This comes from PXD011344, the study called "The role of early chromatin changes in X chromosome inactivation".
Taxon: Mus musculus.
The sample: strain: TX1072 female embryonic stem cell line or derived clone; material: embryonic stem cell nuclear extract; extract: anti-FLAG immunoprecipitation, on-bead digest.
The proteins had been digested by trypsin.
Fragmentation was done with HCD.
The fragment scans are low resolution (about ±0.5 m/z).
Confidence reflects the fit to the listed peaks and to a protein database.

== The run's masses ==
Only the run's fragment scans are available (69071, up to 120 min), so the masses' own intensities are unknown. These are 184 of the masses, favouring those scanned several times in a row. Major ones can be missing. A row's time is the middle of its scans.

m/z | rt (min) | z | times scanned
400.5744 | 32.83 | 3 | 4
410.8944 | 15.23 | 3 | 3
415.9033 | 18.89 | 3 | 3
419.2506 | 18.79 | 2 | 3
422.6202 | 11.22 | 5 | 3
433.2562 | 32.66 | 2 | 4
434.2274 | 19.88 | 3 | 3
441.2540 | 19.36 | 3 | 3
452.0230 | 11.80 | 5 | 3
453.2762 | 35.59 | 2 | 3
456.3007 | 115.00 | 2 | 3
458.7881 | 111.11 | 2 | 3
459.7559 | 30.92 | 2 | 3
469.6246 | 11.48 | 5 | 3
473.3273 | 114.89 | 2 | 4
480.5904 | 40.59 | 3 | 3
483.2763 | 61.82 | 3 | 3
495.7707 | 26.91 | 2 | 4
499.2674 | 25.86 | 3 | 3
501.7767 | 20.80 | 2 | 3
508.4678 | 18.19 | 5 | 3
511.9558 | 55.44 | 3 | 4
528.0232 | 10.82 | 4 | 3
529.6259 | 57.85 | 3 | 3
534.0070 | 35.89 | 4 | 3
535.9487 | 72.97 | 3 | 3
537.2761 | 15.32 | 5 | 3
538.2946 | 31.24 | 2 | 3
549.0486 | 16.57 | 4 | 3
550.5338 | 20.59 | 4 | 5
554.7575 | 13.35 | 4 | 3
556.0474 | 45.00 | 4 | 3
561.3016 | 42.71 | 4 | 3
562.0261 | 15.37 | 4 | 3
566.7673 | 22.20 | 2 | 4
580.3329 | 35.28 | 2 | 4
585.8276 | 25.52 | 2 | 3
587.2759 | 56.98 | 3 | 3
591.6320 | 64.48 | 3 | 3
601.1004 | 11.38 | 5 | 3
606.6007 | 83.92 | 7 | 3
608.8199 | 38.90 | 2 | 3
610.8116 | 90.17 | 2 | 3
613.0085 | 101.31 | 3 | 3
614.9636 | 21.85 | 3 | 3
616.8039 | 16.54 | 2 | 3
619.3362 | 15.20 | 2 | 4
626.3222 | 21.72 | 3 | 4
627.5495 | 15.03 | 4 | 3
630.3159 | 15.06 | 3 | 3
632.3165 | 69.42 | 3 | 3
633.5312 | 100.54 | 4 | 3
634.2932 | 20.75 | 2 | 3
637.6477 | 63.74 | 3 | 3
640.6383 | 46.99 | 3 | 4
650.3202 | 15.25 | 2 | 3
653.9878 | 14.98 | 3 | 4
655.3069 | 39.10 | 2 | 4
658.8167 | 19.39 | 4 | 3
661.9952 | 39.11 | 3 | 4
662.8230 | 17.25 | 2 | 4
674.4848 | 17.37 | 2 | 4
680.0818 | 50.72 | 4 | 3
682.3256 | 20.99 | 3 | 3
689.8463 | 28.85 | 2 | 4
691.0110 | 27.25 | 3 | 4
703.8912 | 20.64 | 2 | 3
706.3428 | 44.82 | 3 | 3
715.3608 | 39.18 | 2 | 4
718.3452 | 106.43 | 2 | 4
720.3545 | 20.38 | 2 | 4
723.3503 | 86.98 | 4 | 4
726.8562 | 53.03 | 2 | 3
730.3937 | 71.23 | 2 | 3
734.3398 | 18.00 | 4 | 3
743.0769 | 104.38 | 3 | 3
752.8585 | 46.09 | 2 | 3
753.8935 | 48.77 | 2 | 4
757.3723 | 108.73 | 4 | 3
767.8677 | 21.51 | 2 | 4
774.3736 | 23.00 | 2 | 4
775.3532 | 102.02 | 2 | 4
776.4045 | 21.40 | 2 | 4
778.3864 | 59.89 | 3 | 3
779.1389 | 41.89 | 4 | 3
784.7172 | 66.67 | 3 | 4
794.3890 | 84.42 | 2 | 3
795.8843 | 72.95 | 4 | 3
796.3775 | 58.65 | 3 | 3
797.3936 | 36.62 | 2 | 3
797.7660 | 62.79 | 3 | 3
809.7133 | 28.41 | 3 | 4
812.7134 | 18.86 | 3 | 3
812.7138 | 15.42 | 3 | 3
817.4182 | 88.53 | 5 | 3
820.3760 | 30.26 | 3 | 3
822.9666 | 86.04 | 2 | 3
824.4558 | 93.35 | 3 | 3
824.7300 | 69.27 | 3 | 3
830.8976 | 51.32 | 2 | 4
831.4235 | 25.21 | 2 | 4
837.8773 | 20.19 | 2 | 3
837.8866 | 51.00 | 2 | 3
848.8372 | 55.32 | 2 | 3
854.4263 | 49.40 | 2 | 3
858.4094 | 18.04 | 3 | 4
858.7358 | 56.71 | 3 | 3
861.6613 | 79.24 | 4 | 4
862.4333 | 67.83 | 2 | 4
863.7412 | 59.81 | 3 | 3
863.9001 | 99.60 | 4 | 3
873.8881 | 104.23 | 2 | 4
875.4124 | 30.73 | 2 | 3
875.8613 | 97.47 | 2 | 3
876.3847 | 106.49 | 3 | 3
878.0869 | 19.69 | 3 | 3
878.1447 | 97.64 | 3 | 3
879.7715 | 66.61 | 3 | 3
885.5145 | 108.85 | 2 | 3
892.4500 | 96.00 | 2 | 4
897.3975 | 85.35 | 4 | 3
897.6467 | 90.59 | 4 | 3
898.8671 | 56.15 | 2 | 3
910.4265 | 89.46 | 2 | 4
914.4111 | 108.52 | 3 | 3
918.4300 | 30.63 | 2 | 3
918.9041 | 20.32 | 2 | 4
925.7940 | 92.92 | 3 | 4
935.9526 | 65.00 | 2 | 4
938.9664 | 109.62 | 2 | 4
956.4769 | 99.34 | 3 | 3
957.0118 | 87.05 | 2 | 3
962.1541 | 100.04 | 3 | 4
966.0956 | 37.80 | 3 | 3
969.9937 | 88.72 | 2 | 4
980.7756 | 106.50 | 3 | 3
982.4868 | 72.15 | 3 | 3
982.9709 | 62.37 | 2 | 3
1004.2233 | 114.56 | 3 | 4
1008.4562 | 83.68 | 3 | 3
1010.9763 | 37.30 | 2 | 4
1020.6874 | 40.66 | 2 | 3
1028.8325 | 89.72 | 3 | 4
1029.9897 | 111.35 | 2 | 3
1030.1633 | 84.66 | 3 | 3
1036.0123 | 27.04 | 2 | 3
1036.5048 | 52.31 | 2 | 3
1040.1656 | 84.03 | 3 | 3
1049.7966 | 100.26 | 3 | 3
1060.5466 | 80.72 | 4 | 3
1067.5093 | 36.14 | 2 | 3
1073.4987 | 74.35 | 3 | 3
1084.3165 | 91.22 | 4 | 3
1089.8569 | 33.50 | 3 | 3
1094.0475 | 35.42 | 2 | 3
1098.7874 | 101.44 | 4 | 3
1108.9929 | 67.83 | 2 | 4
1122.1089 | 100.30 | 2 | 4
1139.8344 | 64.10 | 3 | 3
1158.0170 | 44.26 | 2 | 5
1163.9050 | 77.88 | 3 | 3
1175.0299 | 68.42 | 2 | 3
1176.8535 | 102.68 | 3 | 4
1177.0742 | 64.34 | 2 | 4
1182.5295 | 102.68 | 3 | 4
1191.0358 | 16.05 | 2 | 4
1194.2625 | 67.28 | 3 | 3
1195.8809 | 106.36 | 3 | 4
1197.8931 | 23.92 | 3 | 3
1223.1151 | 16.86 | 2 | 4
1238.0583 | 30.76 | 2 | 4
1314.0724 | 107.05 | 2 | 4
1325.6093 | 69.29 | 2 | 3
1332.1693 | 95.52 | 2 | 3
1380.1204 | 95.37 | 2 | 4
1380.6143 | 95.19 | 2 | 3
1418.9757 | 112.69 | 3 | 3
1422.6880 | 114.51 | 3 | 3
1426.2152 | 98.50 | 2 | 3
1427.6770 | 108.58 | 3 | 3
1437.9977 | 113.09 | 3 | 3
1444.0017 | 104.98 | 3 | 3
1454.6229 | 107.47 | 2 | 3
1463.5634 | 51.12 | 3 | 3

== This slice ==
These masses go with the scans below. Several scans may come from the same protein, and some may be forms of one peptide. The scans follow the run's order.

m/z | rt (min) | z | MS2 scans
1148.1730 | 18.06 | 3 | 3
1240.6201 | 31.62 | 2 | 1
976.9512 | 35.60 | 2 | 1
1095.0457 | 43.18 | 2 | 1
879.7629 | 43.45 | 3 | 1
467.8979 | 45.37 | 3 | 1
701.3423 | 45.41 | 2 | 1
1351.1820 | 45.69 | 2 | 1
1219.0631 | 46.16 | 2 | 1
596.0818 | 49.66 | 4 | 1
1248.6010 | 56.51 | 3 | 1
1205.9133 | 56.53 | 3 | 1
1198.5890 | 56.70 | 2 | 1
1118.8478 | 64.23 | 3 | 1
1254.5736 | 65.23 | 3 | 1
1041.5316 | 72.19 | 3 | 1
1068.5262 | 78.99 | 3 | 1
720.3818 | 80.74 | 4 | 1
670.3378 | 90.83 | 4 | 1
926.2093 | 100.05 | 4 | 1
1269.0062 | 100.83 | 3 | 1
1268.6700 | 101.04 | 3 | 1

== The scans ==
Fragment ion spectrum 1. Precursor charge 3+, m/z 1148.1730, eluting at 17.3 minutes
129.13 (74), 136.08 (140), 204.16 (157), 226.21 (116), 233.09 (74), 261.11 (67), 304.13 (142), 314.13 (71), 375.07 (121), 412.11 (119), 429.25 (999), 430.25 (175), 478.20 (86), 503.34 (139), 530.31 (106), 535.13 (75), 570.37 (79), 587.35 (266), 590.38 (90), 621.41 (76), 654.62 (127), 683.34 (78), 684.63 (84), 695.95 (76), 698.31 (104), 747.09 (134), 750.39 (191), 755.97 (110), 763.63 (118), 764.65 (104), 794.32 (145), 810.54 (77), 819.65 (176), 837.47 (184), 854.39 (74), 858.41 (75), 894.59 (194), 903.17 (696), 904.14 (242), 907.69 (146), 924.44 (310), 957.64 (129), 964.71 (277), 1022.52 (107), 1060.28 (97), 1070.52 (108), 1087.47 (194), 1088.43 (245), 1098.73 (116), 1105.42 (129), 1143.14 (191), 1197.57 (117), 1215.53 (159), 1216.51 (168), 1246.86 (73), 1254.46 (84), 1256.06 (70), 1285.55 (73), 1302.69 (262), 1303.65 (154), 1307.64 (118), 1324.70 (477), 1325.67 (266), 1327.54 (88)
Best hit: ASYSSGYQSHQGQQQPYNQSQYSSYGTPQGK picked at isotope +1 (confidence 0.80); or ASYSSGYQ[+0.9840]SHQGQQQPYNQSQYSSYGTPQGK (confidence 0.05)
Either deamidation, or the instrument picked a heavier isotope.
Labelled peaks for the leading candidate:
- 204.16: y2
- 429.25: y4
- 530.31: y5
- 587.35: y6
- 750.39: y7
- 837.47: y8
- 924.44: y9
- 1087.47: y10
- 1215.53: y11
- 1302.69: y12
- 854.39: y15^2
- 903.17: y16^2
- 1256.06: y22^2
- 819.65: b15^2
- 129.13: y1-H2O
- 314.13: y3-H2O
- 570.37: y6-NH3
- 1197.57: y11-H2O
- 1285.55: y12-NH3
- 304.13: b3-H2O
- 478.20: b5-H2O
- 698.31: b7-H2O
- 810.54: b15-H2O^2
- 1070.52: b19^2 or y10-NH3
- 136.08: Imm-Y
- 430.25: y4+i
- 1303.65: y12+i

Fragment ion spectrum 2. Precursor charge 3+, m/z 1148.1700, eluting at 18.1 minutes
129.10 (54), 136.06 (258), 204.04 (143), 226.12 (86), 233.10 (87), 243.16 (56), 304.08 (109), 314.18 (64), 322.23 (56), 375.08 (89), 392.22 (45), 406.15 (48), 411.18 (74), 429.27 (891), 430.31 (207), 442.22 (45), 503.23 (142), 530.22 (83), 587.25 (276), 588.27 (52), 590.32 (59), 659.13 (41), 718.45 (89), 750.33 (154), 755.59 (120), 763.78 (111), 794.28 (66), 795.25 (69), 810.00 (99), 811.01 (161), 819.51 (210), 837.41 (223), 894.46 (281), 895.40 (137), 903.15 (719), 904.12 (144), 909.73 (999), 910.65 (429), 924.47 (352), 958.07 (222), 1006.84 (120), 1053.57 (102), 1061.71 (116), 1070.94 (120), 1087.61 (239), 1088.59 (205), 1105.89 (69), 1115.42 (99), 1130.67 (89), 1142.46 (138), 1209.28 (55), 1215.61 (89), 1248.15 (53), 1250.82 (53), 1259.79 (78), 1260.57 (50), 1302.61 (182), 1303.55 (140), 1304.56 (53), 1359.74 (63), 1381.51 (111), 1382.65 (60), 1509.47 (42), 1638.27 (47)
Best hit: ASYSSGYQSHQGQQQ[+0.9840]PYNQSQYSSYGTPQGK (confidence 0.20); or ASYSSGYQSHQGQQQPYN[+0.9840]QSQYSSYGTPQGK (confidence 0.20); or ASYSSGYQSHQGQQQPYNQSQYSSYGTPQGK picked at isotope +1 (confidence 0.15); or ASYSSGYQSHQGQQQPYNQ[+0.9840]SQYSSYGTPQGK (confidence 0.10)
Labelled peaks for the leading candidate:
- 204.04: y2
- 429.27: y4
- 530.22: y5
- 587.25: y6
- 750.33: y7
- 837.41: y8
- 924.47: y9
- 1087.61: y10
- 1215.61: y11
- 1302.61: y12
- 903.15: y16^2
- 909.73: y24^3
- 322.23: b3
- 1381.51: b13
- 755.59: b14^2
- 1006.84: b18^2
- 1070.94: b19^2
- 129.10: y1-H2O
- 314.18: y3-H2O
- 411.18: y4-H2O
- 304.08: b3-H2O
- 811.01: b15-H2O^2
- 1142.46: precursor-H2O^3
- 136.06: Imm-Y
- 430.31: y4+i
- 588.27: y6+i
- 1088.59: y10+i
- 1382.65: b13+i

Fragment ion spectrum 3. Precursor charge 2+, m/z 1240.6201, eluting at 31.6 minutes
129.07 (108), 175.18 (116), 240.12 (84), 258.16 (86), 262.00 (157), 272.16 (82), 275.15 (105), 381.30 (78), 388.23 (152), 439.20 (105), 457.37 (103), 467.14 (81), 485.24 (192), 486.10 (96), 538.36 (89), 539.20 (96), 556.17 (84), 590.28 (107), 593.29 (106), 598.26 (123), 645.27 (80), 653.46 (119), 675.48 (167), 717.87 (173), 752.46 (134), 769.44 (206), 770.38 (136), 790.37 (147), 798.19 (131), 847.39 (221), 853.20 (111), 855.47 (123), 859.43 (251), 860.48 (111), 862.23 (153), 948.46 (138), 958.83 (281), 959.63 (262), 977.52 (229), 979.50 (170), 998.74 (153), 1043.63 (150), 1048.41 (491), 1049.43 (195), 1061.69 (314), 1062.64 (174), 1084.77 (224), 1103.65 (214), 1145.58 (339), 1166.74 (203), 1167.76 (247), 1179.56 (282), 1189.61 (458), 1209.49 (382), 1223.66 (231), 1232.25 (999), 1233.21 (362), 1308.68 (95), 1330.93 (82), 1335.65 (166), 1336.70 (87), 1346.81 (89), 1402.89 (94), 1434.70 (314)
Best hit: KEQVPAGHSQGQVWTGDTWIQK (confidence 0.98)
Labelled peaks:
- 275.15: y2
- 388.23: y3
- 675.48: y5
- 790.37: y6
- 948.46: y8
- 998.74: y18^2
- 1048.41: y19^2
- 258.16: b2
- 485.24: b4
- 653.46: b6
- 129.07: y1-H2O
- 240.12: b2-H2O
- 467.14: b4-H2O
- 847.39: y7 or b8
- 1167.76: b21^2 or y21-H2O^2

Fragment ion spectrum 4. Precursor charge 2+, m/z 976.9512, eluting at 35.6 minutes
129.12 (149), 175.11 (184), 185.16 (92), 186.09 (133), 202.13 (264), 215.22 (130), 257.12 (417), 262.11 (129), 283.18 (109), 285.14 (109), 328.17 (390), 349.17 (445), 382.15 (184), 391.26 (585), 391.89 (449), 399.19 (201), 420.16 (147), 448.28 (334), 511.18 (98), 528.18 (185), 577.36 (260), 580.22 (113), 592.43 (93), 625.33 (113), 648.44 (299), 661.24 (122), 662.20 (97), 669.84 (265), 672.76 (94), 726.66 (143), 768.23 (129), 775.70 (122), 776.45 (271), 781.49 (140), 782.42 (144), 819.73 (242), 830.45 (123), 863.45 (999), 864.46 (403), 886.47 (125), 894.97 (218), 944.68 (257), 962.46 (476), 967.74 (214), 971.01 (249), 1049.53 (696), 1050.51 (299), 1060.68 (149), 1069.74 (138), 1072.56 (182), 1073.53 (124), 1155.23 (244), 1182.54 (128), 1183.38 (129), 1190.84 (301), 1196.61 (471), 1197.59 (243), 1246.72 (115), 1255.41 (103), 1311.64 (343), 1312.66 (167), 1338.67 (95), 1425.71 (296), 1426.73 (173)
Best hit: AANAAENDFSVSQAEVSSR (confidence 0.99)
Labelled peaks:
- 175.11: y1
- 262.11: y2
- 349.17: y3
- 448.28: y4
- 577.36: y5
- 648.44: y6
- 776.45: y7
- 863.45: y8
- 962.46: y9
- 1049.53: y10
- 1196.61: y11
- 1311.64: y12
- 1425.71: y13
- 257.12: b3
- 328.17: b4
- 399.19: b5
- 528.18: b6
- 382.15: b5-NH3
- 511.18: b6-NH3
- 625.33: b7-NH3
- 886.47: b9-H2O
- 1072.56: b11-H2O
- 864.46: y8+i
- 1050.51: y10+i
- 1197.59: y11+i
- 1312.66: y12+i
- 1426.73: y13+i

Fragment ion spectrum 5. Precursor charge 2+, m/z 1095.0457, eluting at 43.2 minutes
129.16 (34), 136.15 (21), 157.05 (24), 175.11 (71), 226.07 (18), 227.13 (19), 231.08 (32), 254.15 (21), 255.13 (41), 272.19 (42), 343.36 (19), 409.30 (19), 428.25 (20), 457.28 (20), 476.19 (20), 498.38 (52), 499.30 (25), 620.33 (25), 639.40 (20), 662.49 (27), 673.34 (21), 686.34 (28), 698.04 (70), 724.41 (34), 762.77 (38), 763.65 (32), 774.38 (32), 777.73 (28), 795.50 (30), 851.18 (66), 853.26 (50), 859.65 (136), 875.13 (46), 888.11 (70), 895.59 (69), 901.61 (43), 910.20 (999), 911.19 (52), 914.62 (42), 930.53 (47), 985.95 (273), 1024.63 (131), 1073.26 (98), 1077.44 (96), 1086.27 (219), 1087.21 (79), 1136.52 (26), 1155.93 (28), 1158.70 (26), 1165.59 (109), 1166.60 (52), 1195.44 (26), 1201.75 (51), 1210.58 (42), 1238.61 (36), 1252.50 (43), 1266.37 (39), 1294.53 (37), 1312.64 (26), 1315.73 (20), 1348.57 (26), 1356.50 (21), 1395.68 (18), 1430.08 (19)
Best hit: ASPDTPPERVDENGPELLPR (confidence 0.99)
Labelled peaks:
- 175.11: y1
- 272.19: y2
- 498.38: y4
- 724.41: y6
- 895.59: y8
- 1024.63: y9
- 1238.61: y11
- 698.04: y12^2
- 859.65: y15^2
- 910.20: y16^2
- 795.50: b8
- 1165.59: b11
- 1294.53: b12
- 157.05: y1-H2O
- 254.15: y2-H2O
- 255.13: y2-NH3
- 1086.27: precursor-H2O^2
- 1166.60: b11+i

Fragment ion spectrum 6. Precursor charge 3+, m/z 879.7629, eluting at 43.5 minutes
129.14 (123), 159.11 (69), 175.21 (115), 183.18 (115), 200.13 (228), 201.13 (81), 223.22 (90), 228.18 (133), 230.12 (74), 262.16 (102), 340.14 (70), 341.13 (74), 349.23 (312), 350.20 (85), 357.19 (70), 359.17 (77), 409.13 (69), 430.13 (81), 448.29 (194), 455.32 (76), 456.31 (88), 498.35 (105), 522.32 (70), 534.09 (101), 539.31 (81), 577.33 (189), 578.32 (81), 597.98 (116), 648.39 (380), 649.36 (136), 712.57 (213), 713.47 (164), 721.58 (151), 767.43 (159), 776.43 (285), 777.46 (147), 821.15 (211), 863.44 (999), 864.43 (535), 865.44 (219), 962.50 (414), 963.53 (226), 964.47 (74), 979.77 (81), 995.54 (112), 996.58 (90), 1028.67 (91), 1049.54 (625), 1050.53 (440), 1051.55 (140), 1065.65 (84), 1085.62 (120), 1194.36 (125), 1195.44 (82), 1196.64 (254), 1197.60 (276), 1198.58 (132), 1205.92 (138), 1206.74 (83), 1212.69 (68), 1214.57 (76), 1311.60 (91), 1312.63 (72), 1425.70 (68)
Relative to scan 4, the neutral mass is about 684.38 Da heavier. Recurring here: that scan's y6, y7, y8, y9, y10, y11, y12 and y13. Shifted by that mass: scan 4's b6 to 1212.69 (b12 here).
Best hit: QVESLKAANAAENDFSVSQAEVSSR (confidence 0.99)
Labelled peaks:
- 175.21: y1
- 262.16: y2
- 349.23: y3
- 448.29: y4
- 577.33: y5
- 648.39: y6
- 776.43: y7
- 863.44: y8
- 962.50: y9
- 1049.54: y10
- 1196.64: y11
- 1311.60: y12
- 1425.70: y13
- 1205.92: y23^2
- 228.18: b2
- 357.19: b3
- 1212.69: b12
- 721.58: b14^2
- 340.14: b3-NH3
- 539.31: b5-H2O
- 1065.65: b11-H2O
- 597.98: b12-H2O^2
- 712.57: b14-H2O^2
- 200.13: a2
- 995.54: b19^2 or b10-NH3
- 350.20: y3+i
- 578.32: y5+i
- 649.36: y6+i
- 777.46: y7+i
- 864.43: y8+i
- 963.53: y9+i
- 1050.53: y10+i
- 1312.63: y12+i

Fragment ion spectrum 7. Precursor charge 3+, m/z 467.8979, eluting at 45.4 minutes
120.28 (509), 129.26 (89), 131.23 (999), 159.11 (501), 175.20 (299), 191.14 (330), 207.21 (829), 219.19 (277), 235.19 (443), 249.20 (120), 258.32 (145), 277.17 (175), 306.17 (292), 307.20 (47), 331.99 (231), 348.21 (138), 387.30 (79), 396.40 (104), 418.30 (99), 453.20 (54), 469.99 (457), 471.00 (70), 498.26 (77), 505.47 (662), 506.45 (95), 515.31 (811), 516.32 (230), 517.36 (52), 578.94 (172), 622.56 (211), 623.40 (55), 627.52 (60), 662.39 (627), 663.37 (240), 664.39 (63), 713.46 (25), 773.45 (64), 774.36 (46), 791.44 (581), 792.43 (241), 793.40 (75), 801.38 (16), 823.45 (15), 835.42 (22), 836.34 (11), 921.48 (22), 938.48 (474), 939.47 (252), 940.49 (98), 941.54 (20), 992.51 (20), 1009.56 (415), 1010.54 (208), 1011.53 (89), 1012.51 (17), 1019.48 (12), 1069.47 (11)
Best hit: SASFAFEFPKDR (confidence 0.99)
Labelled peaks:
- 175.20: y1
- 418.30: y3
- 515.31: y4
- 258.32: y4^2
- 662.39: y5
- 331.99: y5^2
- 791.44: y6
- 396.40: y6^2
- 938.48: y7
- 469.99: y7^2
- 1009.56: y8
- 505.47: y8^2
- 578.94: y9^2
- 622.56: y10^2
- 159.11: b2
- 306.17: b6^2
- 498.26: y4-NH3
- 773.45: y6-H2O
- 387.30: y6-H2O^2
- 921.48: y7-NH3
- 992.51: y8-NH3
- 131.23: a2
- 120.28: Imm-F
- 516.32: y4+i
- 663.37: y5+i
- 792.43: y6+i
- 939.47: y7+i
- 1010.54: y8+i

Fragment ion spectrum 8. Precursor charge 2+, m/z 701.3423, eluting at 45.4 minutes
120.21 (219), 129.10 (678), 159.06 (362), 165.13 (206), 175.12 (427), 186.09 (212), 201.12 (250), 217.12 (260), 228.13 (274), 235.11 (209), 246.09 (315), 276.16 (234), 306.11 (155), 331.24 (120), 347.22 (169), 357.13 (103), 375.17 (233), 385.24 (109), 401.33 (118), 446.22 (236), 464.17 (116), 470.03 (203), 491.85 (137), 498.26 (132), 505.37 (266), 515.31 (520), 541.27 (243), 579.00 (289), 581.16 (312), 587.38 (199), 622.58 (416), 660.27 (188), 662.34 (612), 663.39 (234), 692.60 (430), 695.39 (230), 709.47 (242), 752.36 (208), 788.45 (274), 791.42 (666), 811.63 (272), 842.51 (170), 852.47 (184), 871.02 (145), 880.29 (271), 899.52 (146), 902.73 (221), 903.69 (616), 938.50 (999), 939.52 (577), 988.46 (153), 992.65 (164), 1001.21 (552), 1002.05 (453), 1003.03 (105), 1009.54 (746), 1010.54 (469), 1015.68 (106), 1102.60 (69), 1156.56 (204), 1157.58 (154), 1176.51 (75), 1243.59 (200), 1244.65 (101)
The same neutral mass as scan 7, at another charge and at about the same time. The peaks in common include scan 7's y5, y6, y7, y7^2, y8, y8^2, y9^2 and y10^2.
Best hit: SASFAFEFPKDR (confidence 0.99)
Labelled peaks:
- 175.12: y1
- 515.31: y4
- 662.34: y5
- 791.42: y6
- 938.50: y7
- 470.03: y7^2
- 1009.54: y8
- 505.37: y8^2
- 1156.56: y9
- 579.00: y9^2
- 1243.59: y10
- 622.58: y10^2
- 159.06: b2
- 246.09: b3
- 464.17: b5
- 498.26: y4-NH3
- 228.13: b3-H2O
- 375.17: b4-H2O
- 446.22: b5-H2O
- 692.60: precursor-H2O^2
- 120.21: Imm-F
- 663.39: y5+i
- 939.52: y7+i
- 1010.54: y8+i
- 1157.58: y9+i
- 1244.65: y10+i

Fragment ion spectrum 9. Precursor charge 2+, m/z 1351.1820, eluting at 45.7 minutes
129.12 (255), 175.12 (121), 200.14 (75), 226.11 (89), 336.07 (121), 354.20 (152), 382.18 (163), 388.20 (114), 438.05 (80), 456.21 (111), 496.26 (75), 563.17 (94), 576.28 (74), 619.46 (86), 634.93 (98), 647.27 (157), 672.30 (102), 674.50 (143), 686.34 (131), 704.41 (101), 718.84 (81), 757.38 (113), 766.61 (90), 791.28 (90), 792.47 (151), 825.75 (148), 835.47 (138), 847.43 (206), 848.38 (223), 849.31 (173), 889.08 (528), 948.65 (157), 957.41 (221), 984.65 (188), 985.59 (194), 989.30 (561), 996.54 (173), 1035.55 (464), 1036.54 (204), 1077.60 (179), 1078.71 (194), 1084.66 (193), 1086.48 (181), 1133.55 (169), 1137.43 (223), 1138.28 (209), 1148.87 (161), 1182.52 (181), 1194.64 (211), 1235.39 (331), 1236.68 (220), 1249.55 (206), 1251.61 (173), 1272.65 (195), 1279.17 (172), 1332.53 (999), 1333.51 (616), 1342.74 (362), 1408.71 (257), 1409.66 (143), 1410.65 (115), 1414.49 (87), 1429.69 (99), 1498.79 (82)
Best hit: RSSTSQTVSTPAPEPVIDSTEAIEAK (confidence 0.90)
Labelled peaks:
- 848.38: y8
- 1272.65: y12
- 1498.79: y14
- 647.27: b6
- 847.43: b8
- 1035.55: b10
- 1429.69: b14
- 200.14: y2-H2O
- 226.11: b2-H2O
- 619.46: a6
- 129.12: a1 or y1-H2O
- 1036.54: b10+i

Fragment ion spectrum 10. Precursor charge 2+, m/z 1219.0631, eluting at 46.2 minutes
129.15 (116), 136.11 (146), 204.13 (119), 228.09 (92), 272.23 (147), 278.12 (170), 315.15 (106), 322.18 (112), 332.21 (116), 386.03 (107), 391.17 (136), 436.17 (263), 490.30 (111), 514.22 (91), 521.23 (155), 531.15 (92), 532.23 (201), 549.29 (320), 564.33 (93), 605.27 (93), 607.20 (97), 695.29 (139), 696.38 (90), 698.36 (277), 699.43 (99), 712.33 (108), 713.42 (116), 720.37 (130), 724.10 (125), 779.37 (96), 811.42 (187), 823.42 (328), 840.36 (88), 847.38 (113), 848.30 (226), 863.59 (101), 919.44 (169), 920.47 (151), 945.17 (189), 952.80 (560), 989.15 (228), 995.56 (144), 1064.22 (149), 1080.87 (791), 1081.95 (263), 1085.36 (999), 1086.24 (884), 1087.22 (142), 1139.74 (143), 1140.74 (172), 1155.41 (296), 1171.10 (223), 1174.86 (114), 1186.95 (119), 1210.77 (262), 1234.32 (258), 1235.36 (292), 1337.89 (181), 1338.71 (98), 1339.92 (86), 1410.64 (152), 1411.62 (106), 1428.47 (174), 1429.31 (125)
Best hit: SAYNIYVSESFQEAKDDSAQGK (confidence 0.99)
Labelled peaks:
- 204.13: y2
- 332.21: y3
- 490.30: y5
- 605.27: y6
- 720.37: y7
- 848.30: y8
- 919.44: y9
- 1410.64: y13
- 863.59: y16^2
- 945.17: y17^2
- 322.18: b3
- 436.17: b4
- 549.29: b5
- 712.33: b6
- 811.42: b7
- 129.15: y1-H2O
- 315.15: y3-NH3
- 531.15: b5-H2O
- 532.23: b5-NH3
- 695.29: b6-NH3
- 521.23: a5
- 136.11: Imm-Y
- 1411.62: y13+i

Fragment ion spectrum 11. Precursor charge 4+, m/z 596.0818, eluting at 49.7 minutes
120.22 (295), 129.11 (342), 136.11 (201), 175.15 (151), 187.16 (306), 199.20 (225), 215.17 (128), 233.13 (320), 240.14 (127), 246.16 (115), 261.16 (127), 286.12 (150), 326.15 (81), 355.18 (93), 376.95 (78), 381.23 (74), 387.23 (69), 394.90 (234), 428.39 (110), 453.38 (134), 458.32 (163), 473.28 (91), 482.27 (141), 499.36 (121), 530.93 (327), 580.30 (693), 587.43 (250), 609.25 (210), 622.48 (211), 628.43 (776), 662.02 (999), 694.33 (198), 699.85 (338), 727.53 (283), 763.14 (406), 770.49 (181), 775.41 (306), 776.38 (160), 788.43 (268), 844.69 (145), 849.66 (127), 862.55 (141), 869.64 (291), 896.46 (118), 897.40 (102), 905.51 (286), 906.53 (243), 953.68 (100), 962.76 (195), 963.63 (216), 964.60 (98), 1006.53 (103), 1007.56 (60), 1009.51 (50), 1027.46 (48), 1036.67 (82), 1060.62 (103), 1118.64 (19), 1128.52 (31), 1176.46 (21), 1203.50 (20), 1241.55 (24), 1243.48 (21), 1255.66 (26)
Best hit: EGVLTGSPEQKEEAAKGLGLVIR (confidence 0.99)
Labelled peaks:
- 175.15: y1
- 387.23: y3
- 727.53: y7
- 428.39: y8^2
- 869.64: y16^2
- 580.30: y16^3
- 662.02: y19^3
- 699.85: y20^3
- 187.16: b2
- 286.12: b3
- 381.23: b4-H2O
- 482.27: b5-H2O or y4-H2O
- 609.25: y17^3 or b18^3
- 628.43: y12^2 or b12^2

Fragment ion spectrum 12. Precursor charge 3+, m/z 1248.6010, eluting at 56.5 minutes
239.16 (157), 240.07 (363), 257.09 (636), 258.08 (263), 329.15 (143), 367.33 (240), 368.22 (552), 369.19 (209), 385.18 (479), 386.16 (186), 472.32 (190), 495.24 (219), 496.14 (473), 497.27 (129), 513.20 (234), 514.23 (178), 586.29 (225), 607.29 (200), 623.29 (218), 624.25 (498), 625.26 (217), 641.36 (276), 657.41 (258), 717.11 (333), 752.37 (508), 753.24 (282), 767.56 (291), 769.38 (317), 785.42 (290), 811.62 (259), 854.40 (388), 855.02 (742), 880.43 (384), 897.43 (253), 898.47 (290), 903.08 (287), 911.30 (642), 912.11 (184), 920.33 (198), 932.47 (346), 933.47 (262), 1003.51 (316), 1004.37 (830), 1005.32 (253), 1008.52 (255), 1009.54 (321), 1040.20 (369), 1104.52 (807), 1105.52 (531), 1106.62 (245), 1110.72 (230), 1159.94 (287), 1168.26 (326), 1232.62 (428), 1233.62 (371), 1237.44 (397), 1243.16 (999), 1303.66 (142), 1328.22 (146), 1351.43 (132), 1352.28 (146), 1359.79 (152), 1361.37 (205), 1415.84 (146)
Best hit: QQQQQQQQQQQQEAWLSSTSLQTAFQANHSTK (confidence 0.99)
Labelled peaks:
- 472.32: y4
- 586.29: y5
- 657.41: y6
- 329.15: y6^2
- 785.42: y7
- 932.47: y8
- 1003.51: y9
- 1104.52: y10
- 1232.62: y11
- 717.11: y13^2
- 767.56: y14^2
- 854.40: y16^2
- 911.30: y17^2
- 1004.37: y18^2
- 1168.26: y21^2
- 257.09: b2
- 385.18: b3
- 513.20: b4
- 641.36: b5
- 769.38: b6
- 897.43: b7
- 239.16: b2-H2O
- 240.07: b2-NH3
- 495.24: b4-H2O
- 623.29: b5-H2O
- 624.25: b5-NH3
- 752.37: b6-NH3
- 880.43: b7-NH3
- 1008.52: b8-NH3
- 625.26: b5-NH3+i
- 753.24: b6-NH3+i
- 933.47: y8+i
- 1105.52: y10+i
- 1233.62: y11+i

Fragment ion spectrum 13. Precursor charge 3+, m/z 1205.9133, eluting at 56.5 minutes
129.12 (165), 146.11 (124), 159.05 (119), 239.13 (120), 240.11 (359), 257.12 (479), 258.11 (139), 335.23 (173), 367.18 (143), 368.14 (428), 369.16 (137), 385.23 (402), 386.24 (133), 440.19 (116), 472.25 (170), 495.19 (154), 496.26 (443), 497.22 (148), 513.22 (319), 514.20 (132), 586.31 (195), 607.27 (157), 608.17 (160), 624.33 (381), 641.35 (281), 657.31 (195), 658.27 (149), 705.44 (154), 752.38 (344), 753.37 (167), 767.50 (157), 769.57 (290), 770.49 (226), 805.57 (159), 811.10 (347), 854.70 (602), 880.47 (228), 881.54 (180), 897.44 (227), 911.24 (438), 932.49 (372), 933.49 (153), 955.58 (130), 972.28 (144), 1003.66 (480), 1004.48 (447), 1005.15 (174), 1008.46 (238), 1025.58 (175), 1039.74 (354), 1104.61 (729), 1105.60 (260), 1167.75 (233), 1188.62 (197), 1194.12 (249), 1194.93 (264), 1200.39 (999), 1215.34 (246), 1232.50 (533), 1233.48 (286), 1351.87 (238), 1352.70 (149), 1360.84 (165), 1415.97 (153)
Relative to scan 12, this peptide measures about 128.06 Da lighter. Recurring here: scan 12's y4, y5, y6, y8, y9, y10, y16^2 and y17^2.
Best hit: QQQQQQQQQQQEAWLSSTSLQTAFQANHSTK (confidence 0.99)
Labelled peaks:
- 335.23: y3
- 472.25: y4
- 586.31: y5
- 657.31: y6
- 932.49: y8
- 1003.66: y9
- 1104.61: y10
- 811.10: y15^2
- 854.70: y16^2
- 911.24: y17^2
- 1039.74: y19^2
- 257.12: b2
- 385.23: b3
- 513.22: b4
- 641.35: b5
- 897.44: b7
- 1025.58: b8
- 805.57: b13^2
- 239.13: b2-H2O
- 240.11: b2-NH3
- 367.18: b3-H2O
- 495.19: b4-H2O
- 496.26: b4-NH3
- 624.33: b5-NH3
- 752.38: b6-NH3
- 880.47: b7-NH3
- 1008.46: b8-NH3
- 129.12: y1-H2O or b2^2
- 767.50: y14^2 or y7-H2O
- 1232.50: y11 or y22^2
- 159.05: Imm-W
- 386.24: b3+i
- 497.22: b4-NH3+i
- 514.20: b4+i
- 753.37: b6-NH3+i
- 933.49: y8+i
- 1105.60: y10+i

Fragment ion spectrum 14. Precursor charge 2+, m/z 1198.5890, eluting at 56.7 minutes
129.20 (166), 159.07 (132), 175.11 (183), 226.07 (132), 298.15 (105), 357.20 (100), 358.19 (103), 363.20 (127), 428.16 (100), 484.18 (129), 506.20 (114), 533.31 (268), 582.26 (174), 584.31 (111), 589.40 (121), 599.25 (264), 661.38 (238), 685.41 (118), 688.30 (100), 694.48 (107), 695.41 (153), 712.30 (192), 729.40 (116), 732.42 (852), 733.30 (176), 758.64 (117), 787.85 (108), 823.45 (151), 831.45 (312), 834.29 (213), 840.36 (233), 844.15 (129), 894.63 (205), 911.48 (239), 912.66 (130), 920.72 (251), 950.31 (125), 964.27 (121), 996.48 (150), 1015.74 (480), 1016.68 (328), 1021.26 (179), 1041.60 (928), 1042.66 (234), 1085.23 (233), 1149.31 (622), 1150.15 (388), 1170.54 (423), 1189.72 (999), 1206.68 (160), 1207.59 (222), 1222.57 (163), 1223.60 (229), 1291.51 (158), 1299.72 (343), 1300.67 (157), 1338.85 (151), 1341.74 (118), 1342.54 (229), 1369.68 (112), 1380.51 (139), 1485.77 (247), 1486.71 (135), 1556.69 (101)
Best hit: GPSNQDLQAGEEEPLVAQGLTSR (confidence 0.99)
Labelled peaks:
- 175.11: y1
- 363.20: y3
- 533.31: y5
- 661.38: y6
- 732.42: y7
- 831.45: y8
- 1041.60: y10
- 1170.54: y11
- 1299.72: y12
- 1485.77: y14
- 1556.69: y15
- 1021.26: y19^2
- 484.18: b5
- 599.25: b6
- 712.30: b7
- 840.36: b8
- 911.48: b9
- 582.26: b6-NH3
- 695.41: b7-NH3
- 823.45: b8-NH3
- 1189.72: precursor-H2O^2
- 733.30: y7+i
- 912.66: b9+i
- 1042.66: y10+i
- 1300.67: y12+i
- 1486.71: y14+i

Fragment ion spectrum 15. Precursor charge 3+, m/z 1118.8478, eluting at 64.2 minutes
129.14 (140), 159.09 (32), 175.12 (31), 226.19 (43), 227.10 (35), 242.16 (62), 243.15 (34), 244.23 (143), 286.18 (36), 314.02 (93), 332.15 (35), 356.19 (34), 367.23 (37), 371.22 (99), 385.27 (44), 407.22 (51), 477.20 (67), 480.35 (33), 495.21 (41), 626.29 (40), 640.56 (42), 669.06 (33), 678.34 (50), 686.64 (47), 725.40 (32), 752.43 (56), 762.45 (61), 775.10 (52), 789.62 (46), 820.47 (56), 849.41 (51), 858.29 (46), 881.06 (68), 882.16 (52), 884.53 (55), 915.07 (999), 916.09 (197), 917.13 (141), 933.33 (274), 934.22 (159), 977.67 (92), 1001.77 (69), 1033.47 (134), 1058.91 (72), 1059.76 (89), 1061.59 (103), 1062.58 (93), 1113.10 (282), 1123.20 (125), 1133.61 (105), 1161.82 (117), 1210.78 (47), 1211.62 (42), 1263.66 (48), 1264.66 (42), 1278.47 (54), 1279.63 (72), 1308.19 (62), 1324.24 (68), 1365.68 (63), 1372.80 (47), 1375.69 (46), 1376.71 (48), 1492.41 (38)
Best hit: [+42.0106]-TTSYMNGHVTEESDSGIKNLDLASPEEYPK (confidence 0.99)
Labelled peaks:
- 244.23: y2
- 407.22: y3
- 762.45: y6
- 849.41: y7
- 1375.69: y12
- 752.43: y13^2
- 881.06: y16^2
- 1279.63: y23^2
- 1308.19: y24^2
- 332.15: b3
- 495.21: b4
- 626.29: b5
- 1263.66: b11
- 129.14: y1-H2O
- 226.19: y2-H2O
- 477.20: b4-H2O
- 314.02: b3-H2O or b5^2
- 1033.47: y9 or b9
- 1161.82: y21^2 or b21^2
- 1113.10: precursor-H2O^3
- 1264.66: b11+i
- 1376.71: y12+i

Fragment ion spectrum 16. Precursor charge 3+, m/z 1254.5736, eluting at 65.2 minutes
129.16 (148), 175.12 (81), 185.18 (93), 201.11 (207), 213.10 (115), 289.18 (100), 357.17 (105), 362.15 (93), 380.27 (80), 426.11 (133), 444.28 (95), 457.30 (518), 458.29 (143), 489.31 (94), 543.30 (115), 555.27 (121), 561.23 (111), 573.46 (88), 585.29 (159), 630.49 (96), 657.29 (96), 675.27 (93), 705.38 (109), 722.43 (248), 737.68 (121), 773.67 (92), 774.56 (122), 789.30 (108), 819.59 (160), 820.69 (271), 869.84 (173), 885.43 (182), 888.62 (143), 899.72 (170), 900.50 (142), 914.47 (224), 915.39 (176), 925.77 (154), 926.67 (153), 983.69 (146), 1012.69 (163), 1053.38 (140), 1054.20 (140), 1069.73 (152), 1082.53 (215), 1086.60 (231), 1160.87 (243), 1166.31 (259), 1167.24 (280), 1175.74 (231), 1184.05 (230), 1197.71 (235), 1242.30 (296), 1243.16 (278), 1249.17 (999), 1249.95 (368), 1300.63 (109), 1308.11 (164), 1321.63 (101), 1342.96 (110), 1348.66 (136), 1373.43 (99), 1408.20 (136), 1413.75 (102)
Best hit: VLYNANKNDDYDNEEILTYEEMSLYHQPANR (confidence 0.99)
Labelled peaks:
- 175.12: y1
- 289.18: y2
- 457.30: y4
- 585.29: y5
- 722.43: y6
- 885.43: y7
- 819.59: y13^2
- 1308.11: y21^2
- 1184.05: y29^3
- 213.10: b2
- 561.23: b5
- 675.27: b6
- 899.72: b15^2
- 1012.69: b17^2
- 705.38: y6-NH3
- 657.29: b6-H2O
- 185.18: a2
- 543.30: b5-H2O or y9^2
- 458.29: y4+i

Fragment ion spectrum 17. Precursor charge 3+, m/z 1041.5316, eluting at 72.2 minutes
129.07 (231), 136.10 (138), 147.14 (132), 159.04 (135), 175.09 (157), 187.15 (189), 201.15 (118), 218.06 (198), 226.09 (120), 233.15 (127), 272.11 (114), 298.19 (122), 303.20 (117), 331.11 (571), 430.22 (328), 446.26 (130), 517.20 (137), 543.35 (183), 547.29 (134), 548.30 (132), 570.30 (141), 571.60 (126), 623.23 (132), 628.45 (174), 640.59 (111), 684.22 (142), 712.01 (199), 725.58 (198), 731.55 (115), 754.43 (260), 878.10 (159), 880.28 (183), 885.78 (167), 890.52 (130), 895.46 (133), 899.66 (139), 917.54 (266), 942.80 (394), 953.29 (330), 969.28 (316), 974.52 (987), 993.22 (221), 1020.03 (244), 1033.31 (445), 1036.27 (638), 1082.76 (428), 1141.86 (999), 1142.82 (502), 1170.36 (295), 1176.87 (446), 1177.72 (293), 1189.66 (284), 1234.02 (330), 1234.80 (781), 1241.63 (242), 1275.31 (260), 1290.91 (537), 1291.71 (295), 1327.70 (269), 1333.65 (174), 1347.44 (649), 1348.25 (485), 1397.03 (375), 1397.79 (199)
Best hit: NCIVLIDSTPYRQWYESHYALPLGRK (confidence 0.99)
Labelled peaks:
- 147.14: y1
- 303.20: y2
- 570.30: y5
- 754.43: y7
- 917.54: y8
- 1141.86: y10
- 571.60: y10^2
- 1082.76: y17^2
- 1176.87: y19^2
- 1234.02: y20^2
- 1290.91: y21^2
- 1347.44: y22^2
- 1397.03: y23^2
- 969.28: y24^3
- 218.06: b2
- 331.11: b3
- 430.22: b4
- 543.35: b5
- 993.22: b25^3
- 129.07: y1-H2O
- 628.45: a6
- 136.10: Imm-Y
- 159.04: Imm-W
- 1142.82: y10+i

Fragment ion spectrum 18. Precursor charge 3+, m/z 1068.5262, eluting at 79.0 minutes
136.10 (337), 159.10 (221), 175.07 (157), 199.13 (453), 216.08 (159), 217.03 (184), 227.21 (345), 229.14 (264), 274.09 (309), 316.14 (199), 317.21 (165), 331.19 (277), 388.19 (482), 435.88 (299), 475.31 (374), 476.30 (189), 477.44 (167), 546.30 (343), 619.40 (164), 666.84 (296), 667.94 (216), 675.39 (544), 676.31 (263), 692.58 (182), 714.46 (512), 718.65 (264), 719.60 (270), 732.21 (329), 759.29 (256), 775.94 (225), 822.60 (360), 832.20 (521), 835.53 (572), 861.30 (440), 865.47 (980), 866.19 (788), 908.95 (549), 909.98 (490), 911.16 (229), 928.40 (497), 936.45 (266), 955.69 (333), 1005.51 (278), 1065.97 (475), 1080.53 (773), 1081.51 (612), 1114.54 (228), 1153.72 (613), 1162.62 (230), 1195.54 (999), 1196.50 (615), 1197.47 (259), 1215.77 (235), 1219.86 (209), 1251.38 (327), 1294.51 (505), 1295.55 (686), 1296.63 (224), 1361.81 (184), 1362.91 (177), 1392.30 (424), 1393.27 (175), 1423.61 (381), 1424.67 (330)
Best hit: LISQ[+0.9840]TGPVHAPIFTMSVEVDGSNFEASGPSK (confidence 0.85)
Labelled peaks:
- 331.19: y3
- 388.19: y4
- 475.31: y5
- 546.30: y6
- 675.39: y7
- 822.60: y8
- 936.45: y9
- 1080.53: y11
- 1195.54: y12
- 1294.51: y13
- 1423.61: y14
- 227.21: b2
- 1215.77: b12
- 955.69: b18^2
- 216.08: y2-H2O
- 199.13: a2
- 676.31: y7+i
- 1081.51: y11+i
- 1196.50: y12+i
- 1424.67: y14+i

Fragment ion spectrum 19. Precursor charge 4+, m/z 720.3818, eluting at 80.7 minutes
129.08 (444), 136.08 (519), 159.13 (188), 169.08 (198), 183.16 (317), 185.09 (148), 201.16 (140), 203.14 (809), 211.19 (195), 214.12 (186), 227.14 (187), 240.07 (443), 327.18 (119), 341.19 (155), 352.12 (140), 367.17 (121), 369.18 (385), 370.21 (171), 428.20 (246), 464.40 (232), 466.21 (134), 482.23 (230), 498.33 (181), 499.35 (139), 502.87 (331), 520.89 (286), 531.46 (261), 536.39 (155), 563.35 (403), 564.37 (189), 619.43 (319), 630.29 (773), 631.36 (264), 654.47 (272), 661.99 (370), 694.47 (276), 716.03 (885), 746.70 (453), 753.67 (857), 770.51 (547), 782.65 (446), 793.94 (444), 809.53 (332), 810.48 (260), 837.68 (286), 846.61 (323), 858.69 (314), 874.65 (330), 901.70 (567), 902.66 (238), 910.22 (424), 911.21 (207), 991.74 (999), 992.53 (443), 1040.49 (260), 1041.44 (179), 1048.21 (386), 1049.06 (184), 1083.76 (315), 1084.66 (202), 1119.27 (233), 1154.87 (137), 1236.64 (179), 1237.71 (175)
Best hit: QQELAAAALYQQLQHQHFLQ[+0.9840]LVGSR (confidence 0.50); or QQELAAAALYQQLQHQ[+0.9840]HFLQLVGSR (confidence 0.30); or QQELAAAALYQQLQHQHFLQLVGSR[+0.9840] (confidence 0.05)
Localization is not certain.
Labelled peaks for the leading candidate:
- 531.46: y5
- 782.65: y13^2
- 846.61: y14^2
- 837.68: y14-H2O^2
- 482.23: b4-NH3
- 694.47: b7-H2O
- 661.99: y16^3 or y11^2
- 716.03: precursor-H2O^4
- 136.08: Imm-Y

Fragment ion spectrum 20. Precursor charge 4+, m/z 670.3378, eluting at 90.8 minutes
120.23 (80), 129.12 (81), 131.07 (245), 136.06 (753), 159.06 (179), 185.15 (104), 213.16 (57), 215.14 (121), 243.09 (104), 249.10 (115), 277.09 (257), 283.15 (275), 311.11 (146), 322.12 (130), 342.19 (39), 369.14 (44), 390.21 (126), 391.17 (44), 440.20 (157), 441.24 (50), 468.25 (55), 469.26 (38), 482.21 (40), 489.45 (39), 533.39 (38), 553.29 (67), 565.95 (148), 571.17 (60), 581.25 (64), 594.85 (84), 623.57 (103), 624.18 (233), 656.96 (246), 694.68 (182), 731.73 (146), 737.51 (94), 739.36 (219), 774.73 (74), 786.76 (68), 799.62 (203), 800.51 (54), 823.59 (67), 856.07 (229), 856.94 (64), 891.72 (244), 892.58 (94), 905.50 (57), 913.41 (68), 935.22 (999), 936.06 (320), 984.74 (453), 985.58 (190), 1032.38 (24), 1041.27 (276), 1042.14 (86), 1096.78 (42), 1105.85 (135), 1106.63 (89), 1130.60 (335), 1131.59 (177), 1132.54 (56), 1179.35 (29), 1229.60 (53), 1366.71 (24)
Best hit: SAYFELVSALCQHVPQVMKEEAAK (confidence 0.99)
Labelled peaks:
- 905.50: y8
- 1130.60: y10
- 565.95: y10^2
- 1229.60: y11
- 1366.71: y12
- 799.62: y14^2
- 533.39: y14^3
- 856.07: y15^2
- 571.17: y15^3
- 891.72: y16^2
- 594.85: y16^3
- 935.22: y17^2
- 984.74: y18^2
- 1041.27: y19^2
- 694.68: y19^3
- 1105.85: y20^2
- 737.51: y20^3
- 1179.35: y21^2
- 159.06: b2
- 322.12: b3
- 774.73: b14^2
- 823.59: b15^2
- 129.12: y1-H2O
- 1096.78: y20-H2O^2
- 131.07: a2
- 656.96: b12^2 or y18^3
- 120.23: Imm-F
- 136.06: Imm-Y
- 1131.59: y10+i

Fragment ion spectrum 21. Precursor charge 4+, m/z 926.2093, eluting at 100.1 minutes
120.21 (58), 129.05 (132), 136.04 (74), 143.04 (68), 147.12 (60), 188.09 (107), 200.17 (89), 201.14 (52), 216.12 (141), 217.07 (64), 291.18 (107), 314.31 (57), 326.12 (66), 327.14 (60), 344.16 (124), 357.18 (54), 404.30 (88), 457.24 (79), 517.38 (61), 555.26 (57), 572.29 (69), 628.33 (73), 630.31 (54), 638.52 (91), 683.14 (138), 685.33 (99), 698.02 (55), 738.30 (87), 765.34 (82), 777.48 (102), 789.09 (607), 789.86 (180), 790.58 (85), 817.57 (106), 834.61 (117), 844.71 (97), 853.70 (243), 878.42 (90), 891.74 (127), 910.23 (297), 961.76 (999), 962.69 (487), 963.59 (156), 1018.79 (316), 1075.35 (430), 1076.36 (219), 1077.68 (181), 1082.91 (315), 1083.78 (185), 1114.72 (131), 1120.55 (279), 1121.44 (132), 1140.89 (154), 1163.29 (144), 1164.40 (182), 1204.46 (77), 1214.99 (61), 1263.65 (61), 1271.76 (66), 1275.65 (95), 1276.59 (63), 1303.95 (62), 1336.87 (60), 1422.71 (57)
Best hit: NTQLDLMSKEDFMNICIEPDTVSKGDFIIIGSK (confidence 0.99)
Labelled peaks:
- 147.12: y1
- 291.18: y3
- 404.30: y4
- 517.38: y5
- 630.31: y6
- 777.48: y7
- 1077.68: y10
- 1263.65: y12
- 683.14: y13^2
- 789.09: y15^2
- 853.70: y16^2
- 910.23: y17^2
- 961.76: y18^2
- 1075.35: y20^2
- 1140.89: y21^2
- 1271.76: y23^2
- 1082.91: y29^3
- 1120.55: y30^3
- 1163.29: y31^3
- 216.12: b2
- 344.16: b3
- 457.24: b4
- 572.29: b5
- 685.33: b6
- 1275.65: b11
- 638.52: b11^2
- 1422.71: b12
- 834.61: b14^2
- 129.05: y1-H2O
- 844.71: y16-H2O^2
- 326.12: b3-H2O
- 555.26: b5-NH3
- 188.09: a2
- 120.21: Imm-F
- 1276.59: b11+i

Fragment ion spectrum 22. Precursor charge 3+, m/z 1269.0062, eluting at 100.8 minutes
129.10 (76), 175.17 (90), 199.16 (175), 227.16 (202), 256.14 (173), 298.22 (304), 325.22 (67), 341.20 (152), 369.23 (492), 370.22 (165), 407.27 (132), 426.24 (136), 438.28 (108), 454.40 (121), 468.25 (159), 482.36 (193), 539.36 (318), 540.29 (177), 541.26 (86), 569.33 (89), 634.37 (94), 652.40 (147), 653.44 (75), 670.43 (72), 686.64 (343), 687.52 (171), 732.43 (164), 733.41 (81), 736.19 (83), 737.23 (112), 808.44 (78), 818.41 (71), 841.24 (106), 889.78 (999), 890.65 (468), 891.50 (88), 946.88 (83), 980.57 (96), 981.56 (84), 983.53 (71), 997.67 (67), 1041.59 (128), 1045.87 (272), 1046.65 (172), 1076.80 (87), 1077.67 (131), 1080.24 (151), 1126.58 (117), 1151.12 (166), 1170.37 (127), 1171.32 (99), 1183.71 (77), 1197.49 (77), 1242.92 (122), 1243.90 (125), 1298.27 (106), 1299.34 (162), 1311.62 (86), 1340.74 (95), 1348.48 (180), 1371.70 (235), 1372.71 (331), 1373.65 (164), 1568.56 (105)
Best hit: LIAALSTPSQQVQESVASCLPPLVPAVKEDAGGMIQ[+0.9840]R (confidence 0.55); or LIAALSTPSQQVQESVASCLPPLVPAVKEDAGGMIQR picked at isotope +1 (confidence 0.15)
Either deamidation, or the instrument picked a heavier isotope.
Labelled peaks for the leading candidate:
- 175.17: y1
- 733.41: y7
- 1372.71: y13
- 889.78: y17^2
- 946.88: y18^2
- 1041.59: y20^2
- 1126.58: y22^2
- 1170.37: y23^2
- 1348.48: y26^2
- 1568.56: y30^2
- 1045.87: y30^3
- 227.16: b2
- 298.22: b3
- 369.23: b4
- 482.36: b5
- 569.33: b6
- 670.43: b7
- 652.40: b7-H2O
- 199.16: a2
- 370.22: b4+i
- 653.44: b7-H2O+i
- 1373.65: y13+i

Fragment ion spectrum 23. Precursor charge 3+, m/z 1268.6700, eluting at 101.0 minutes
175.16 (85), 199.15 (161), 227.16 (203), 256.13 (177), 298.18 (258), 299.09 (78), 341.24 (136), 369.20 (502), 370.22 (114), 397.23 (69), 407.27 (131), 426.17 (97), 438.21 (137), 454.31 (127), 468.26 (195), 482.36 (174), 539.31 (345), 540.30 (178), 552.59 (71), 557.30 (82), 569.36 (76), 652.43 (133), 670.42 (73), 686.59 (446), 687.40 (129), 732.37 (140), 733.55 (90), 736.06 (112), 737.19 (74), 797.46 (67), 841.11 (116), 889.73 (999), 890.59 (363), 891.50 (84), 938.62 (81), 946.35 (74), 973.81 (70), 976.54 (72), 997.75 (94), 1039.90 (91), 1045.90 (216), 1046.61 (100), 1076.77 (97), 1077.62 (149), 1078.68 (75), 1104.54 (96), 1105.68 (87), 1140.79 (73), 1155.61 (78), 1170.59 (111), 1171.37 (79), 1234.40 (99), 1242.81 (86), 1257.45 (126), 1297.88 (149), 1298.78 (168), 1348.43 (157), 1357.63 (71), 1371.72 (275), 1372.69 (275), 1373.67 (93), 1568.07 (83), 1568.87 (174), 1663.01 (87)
Best hit: LIAALSTPSQQVQESVASCLPPLVPAVKEDAGGMIQR (confidence 0.99)
Labelled peaks:
- 175.16: y1
- 732.37: y7
- 976.54: y9
- 1104.54: y10
- 1371.72: y13
- 686.59: y13^2
- 736.06: y14^2
- 841.11: y16^2
- 889.73: y17^2
- 946.35: y18^2
- 997.75: y19^2
- 1076.77: y21^2
- 1234.40: y24^2
- 1568.07: y30^2
- 1045.90: y30^3
- 227.16: b2
- 298.18: b3
- 369.20: b4
- 482.36: b5
- 569.36: b6
- 670.42: b7
- 652.43: b7-H2O
- 199.15: a2
- 341.24: a4
- 454.31: a5
- 370.22: b4+i
- 1372.69: y13+i

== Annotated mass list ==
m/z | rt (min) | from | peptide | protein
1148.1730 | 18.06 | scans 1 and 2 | ASYSSGYQSHQGQQQPYNQSQYSSYGTPQGK picked at isotope +1 (uncertain) | Ilf3
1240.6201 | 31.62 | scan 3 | KEQVPAGHSQGQVWTGDTWIQK | Prag1
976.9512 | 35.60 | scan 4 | AANAAENDFSVSQAEVSSR | Abcf1
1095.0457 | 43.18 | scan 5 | ASPDTPPERVDENGPELLPR | Gcn1
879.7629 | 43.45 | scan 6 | QVESLKAANAAENDFSVSQAEVSSR | Abcf1
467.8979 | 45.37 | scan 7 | SASFAFEFPKDR | Prag1
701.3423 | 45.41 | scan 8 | SASFAFEFPKDR | Prag1
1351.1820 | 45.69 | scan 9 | RSSTSQTVSTPAPEPVIDSTEAIEAK | Tpr
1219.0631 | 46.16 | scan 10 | SAYNIYVSESFQEAKDDSAQGK | Tfam
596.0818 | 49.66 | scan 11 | EGVLTGSPEQKEEAAKGLGLVIR | Gcn1
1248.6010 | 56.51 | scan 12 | QQQQQQQQQQQQEAWLSSTSLQTAFQANHSTK | Gigyf1
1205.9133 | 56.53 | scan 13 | QQQQQQQQQQQEAWLSSTSLQTAFQANHSTK | Gigyf1
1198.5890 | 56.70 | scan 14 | GPSNQDLQAGEEEPLVAQGLTSR | Prag1
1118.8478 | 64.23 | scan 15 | [+42.0106]-TTSYMNGHVTEESDSGIKNLDLASPEEYPK | Pals1
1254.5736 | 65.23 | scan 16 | VLYNANKNDDYDNEEILTYEEMSLYHQPANR | Pals1
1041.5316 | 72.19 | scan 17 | NCIVLIDSTPYRQWYESHYALPLGRK | Rps8
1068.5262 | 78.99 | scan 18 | LISQ[+0.9840]TGPVHAPIFTMSVEVDGSNFEASGPSK | Ilf3
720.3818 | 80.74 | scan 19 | QQELAAAALYQQLQHQHFLQ[+0.9840]LVGSR (site uncertain) | Gigyf1
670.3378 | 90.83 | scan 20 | SAYFELVSALCQHVPQVMKEEAAK | Ltn1
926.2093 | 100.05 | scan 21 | NTQLDLMSKEDFMNICIEPDTVSKGDFIIIGSK | Agk
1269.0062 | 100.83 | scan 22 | LIAALSTPSQQVQESVASCLPPLVPAVKEDAGGMIQ[+0.9840]R (uncertain) | Gcn1, if the peptide is right
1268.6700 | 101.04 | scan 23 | LIAALSTPSQQVQESVASCLPPLVPAVKEDAGGMIQR | Gcn1

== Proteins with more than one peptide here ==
- Scans 1 and 18: 2 peptides of Interleukin enhancer-binding factor 3 (Ilf3, Q9Z1X4). These scans cover residues 420-450 and 744-774 of its 898 residues. Scan 2 may belong here too.
- Scans 3, 7, 8 and 14: 3 peptides of Inactive tyrosine-protein kinase PRAG1 (Prag1, Q571I4). These scans cover residues 411-432, 484-506 and 669-680 of its 1373 residues.
- Scans 4 and 6: 2 peptides of ATP-binding cassette sub-family F member 1 (Abcf1, Q6P542). These scans cover residues 262-286 of its 837 residues.
- Scans 5, 11 and 23: 3 peptides of Stalled ribosome sensor GCN1 (Gcn1, E9PVA8). These scans cover residues 1018-1037, 1344-1380 and 2270-2292 of its 2671 residues. Scan 22 may belong here too.
- Scans 12, 13 and 19: 3 peptides of GRB10-interacting GYF protein 1 (Gigyf1, Q99MR1). These scans cover residues 556-580 and 973-1004 of its 1044 residues.
- Scans 15 and 16: 2 peptides of Protein PALS1 (Pals1, Q9JLB2). These scans cover residues 2-31 and 448-478 of its 675 residues.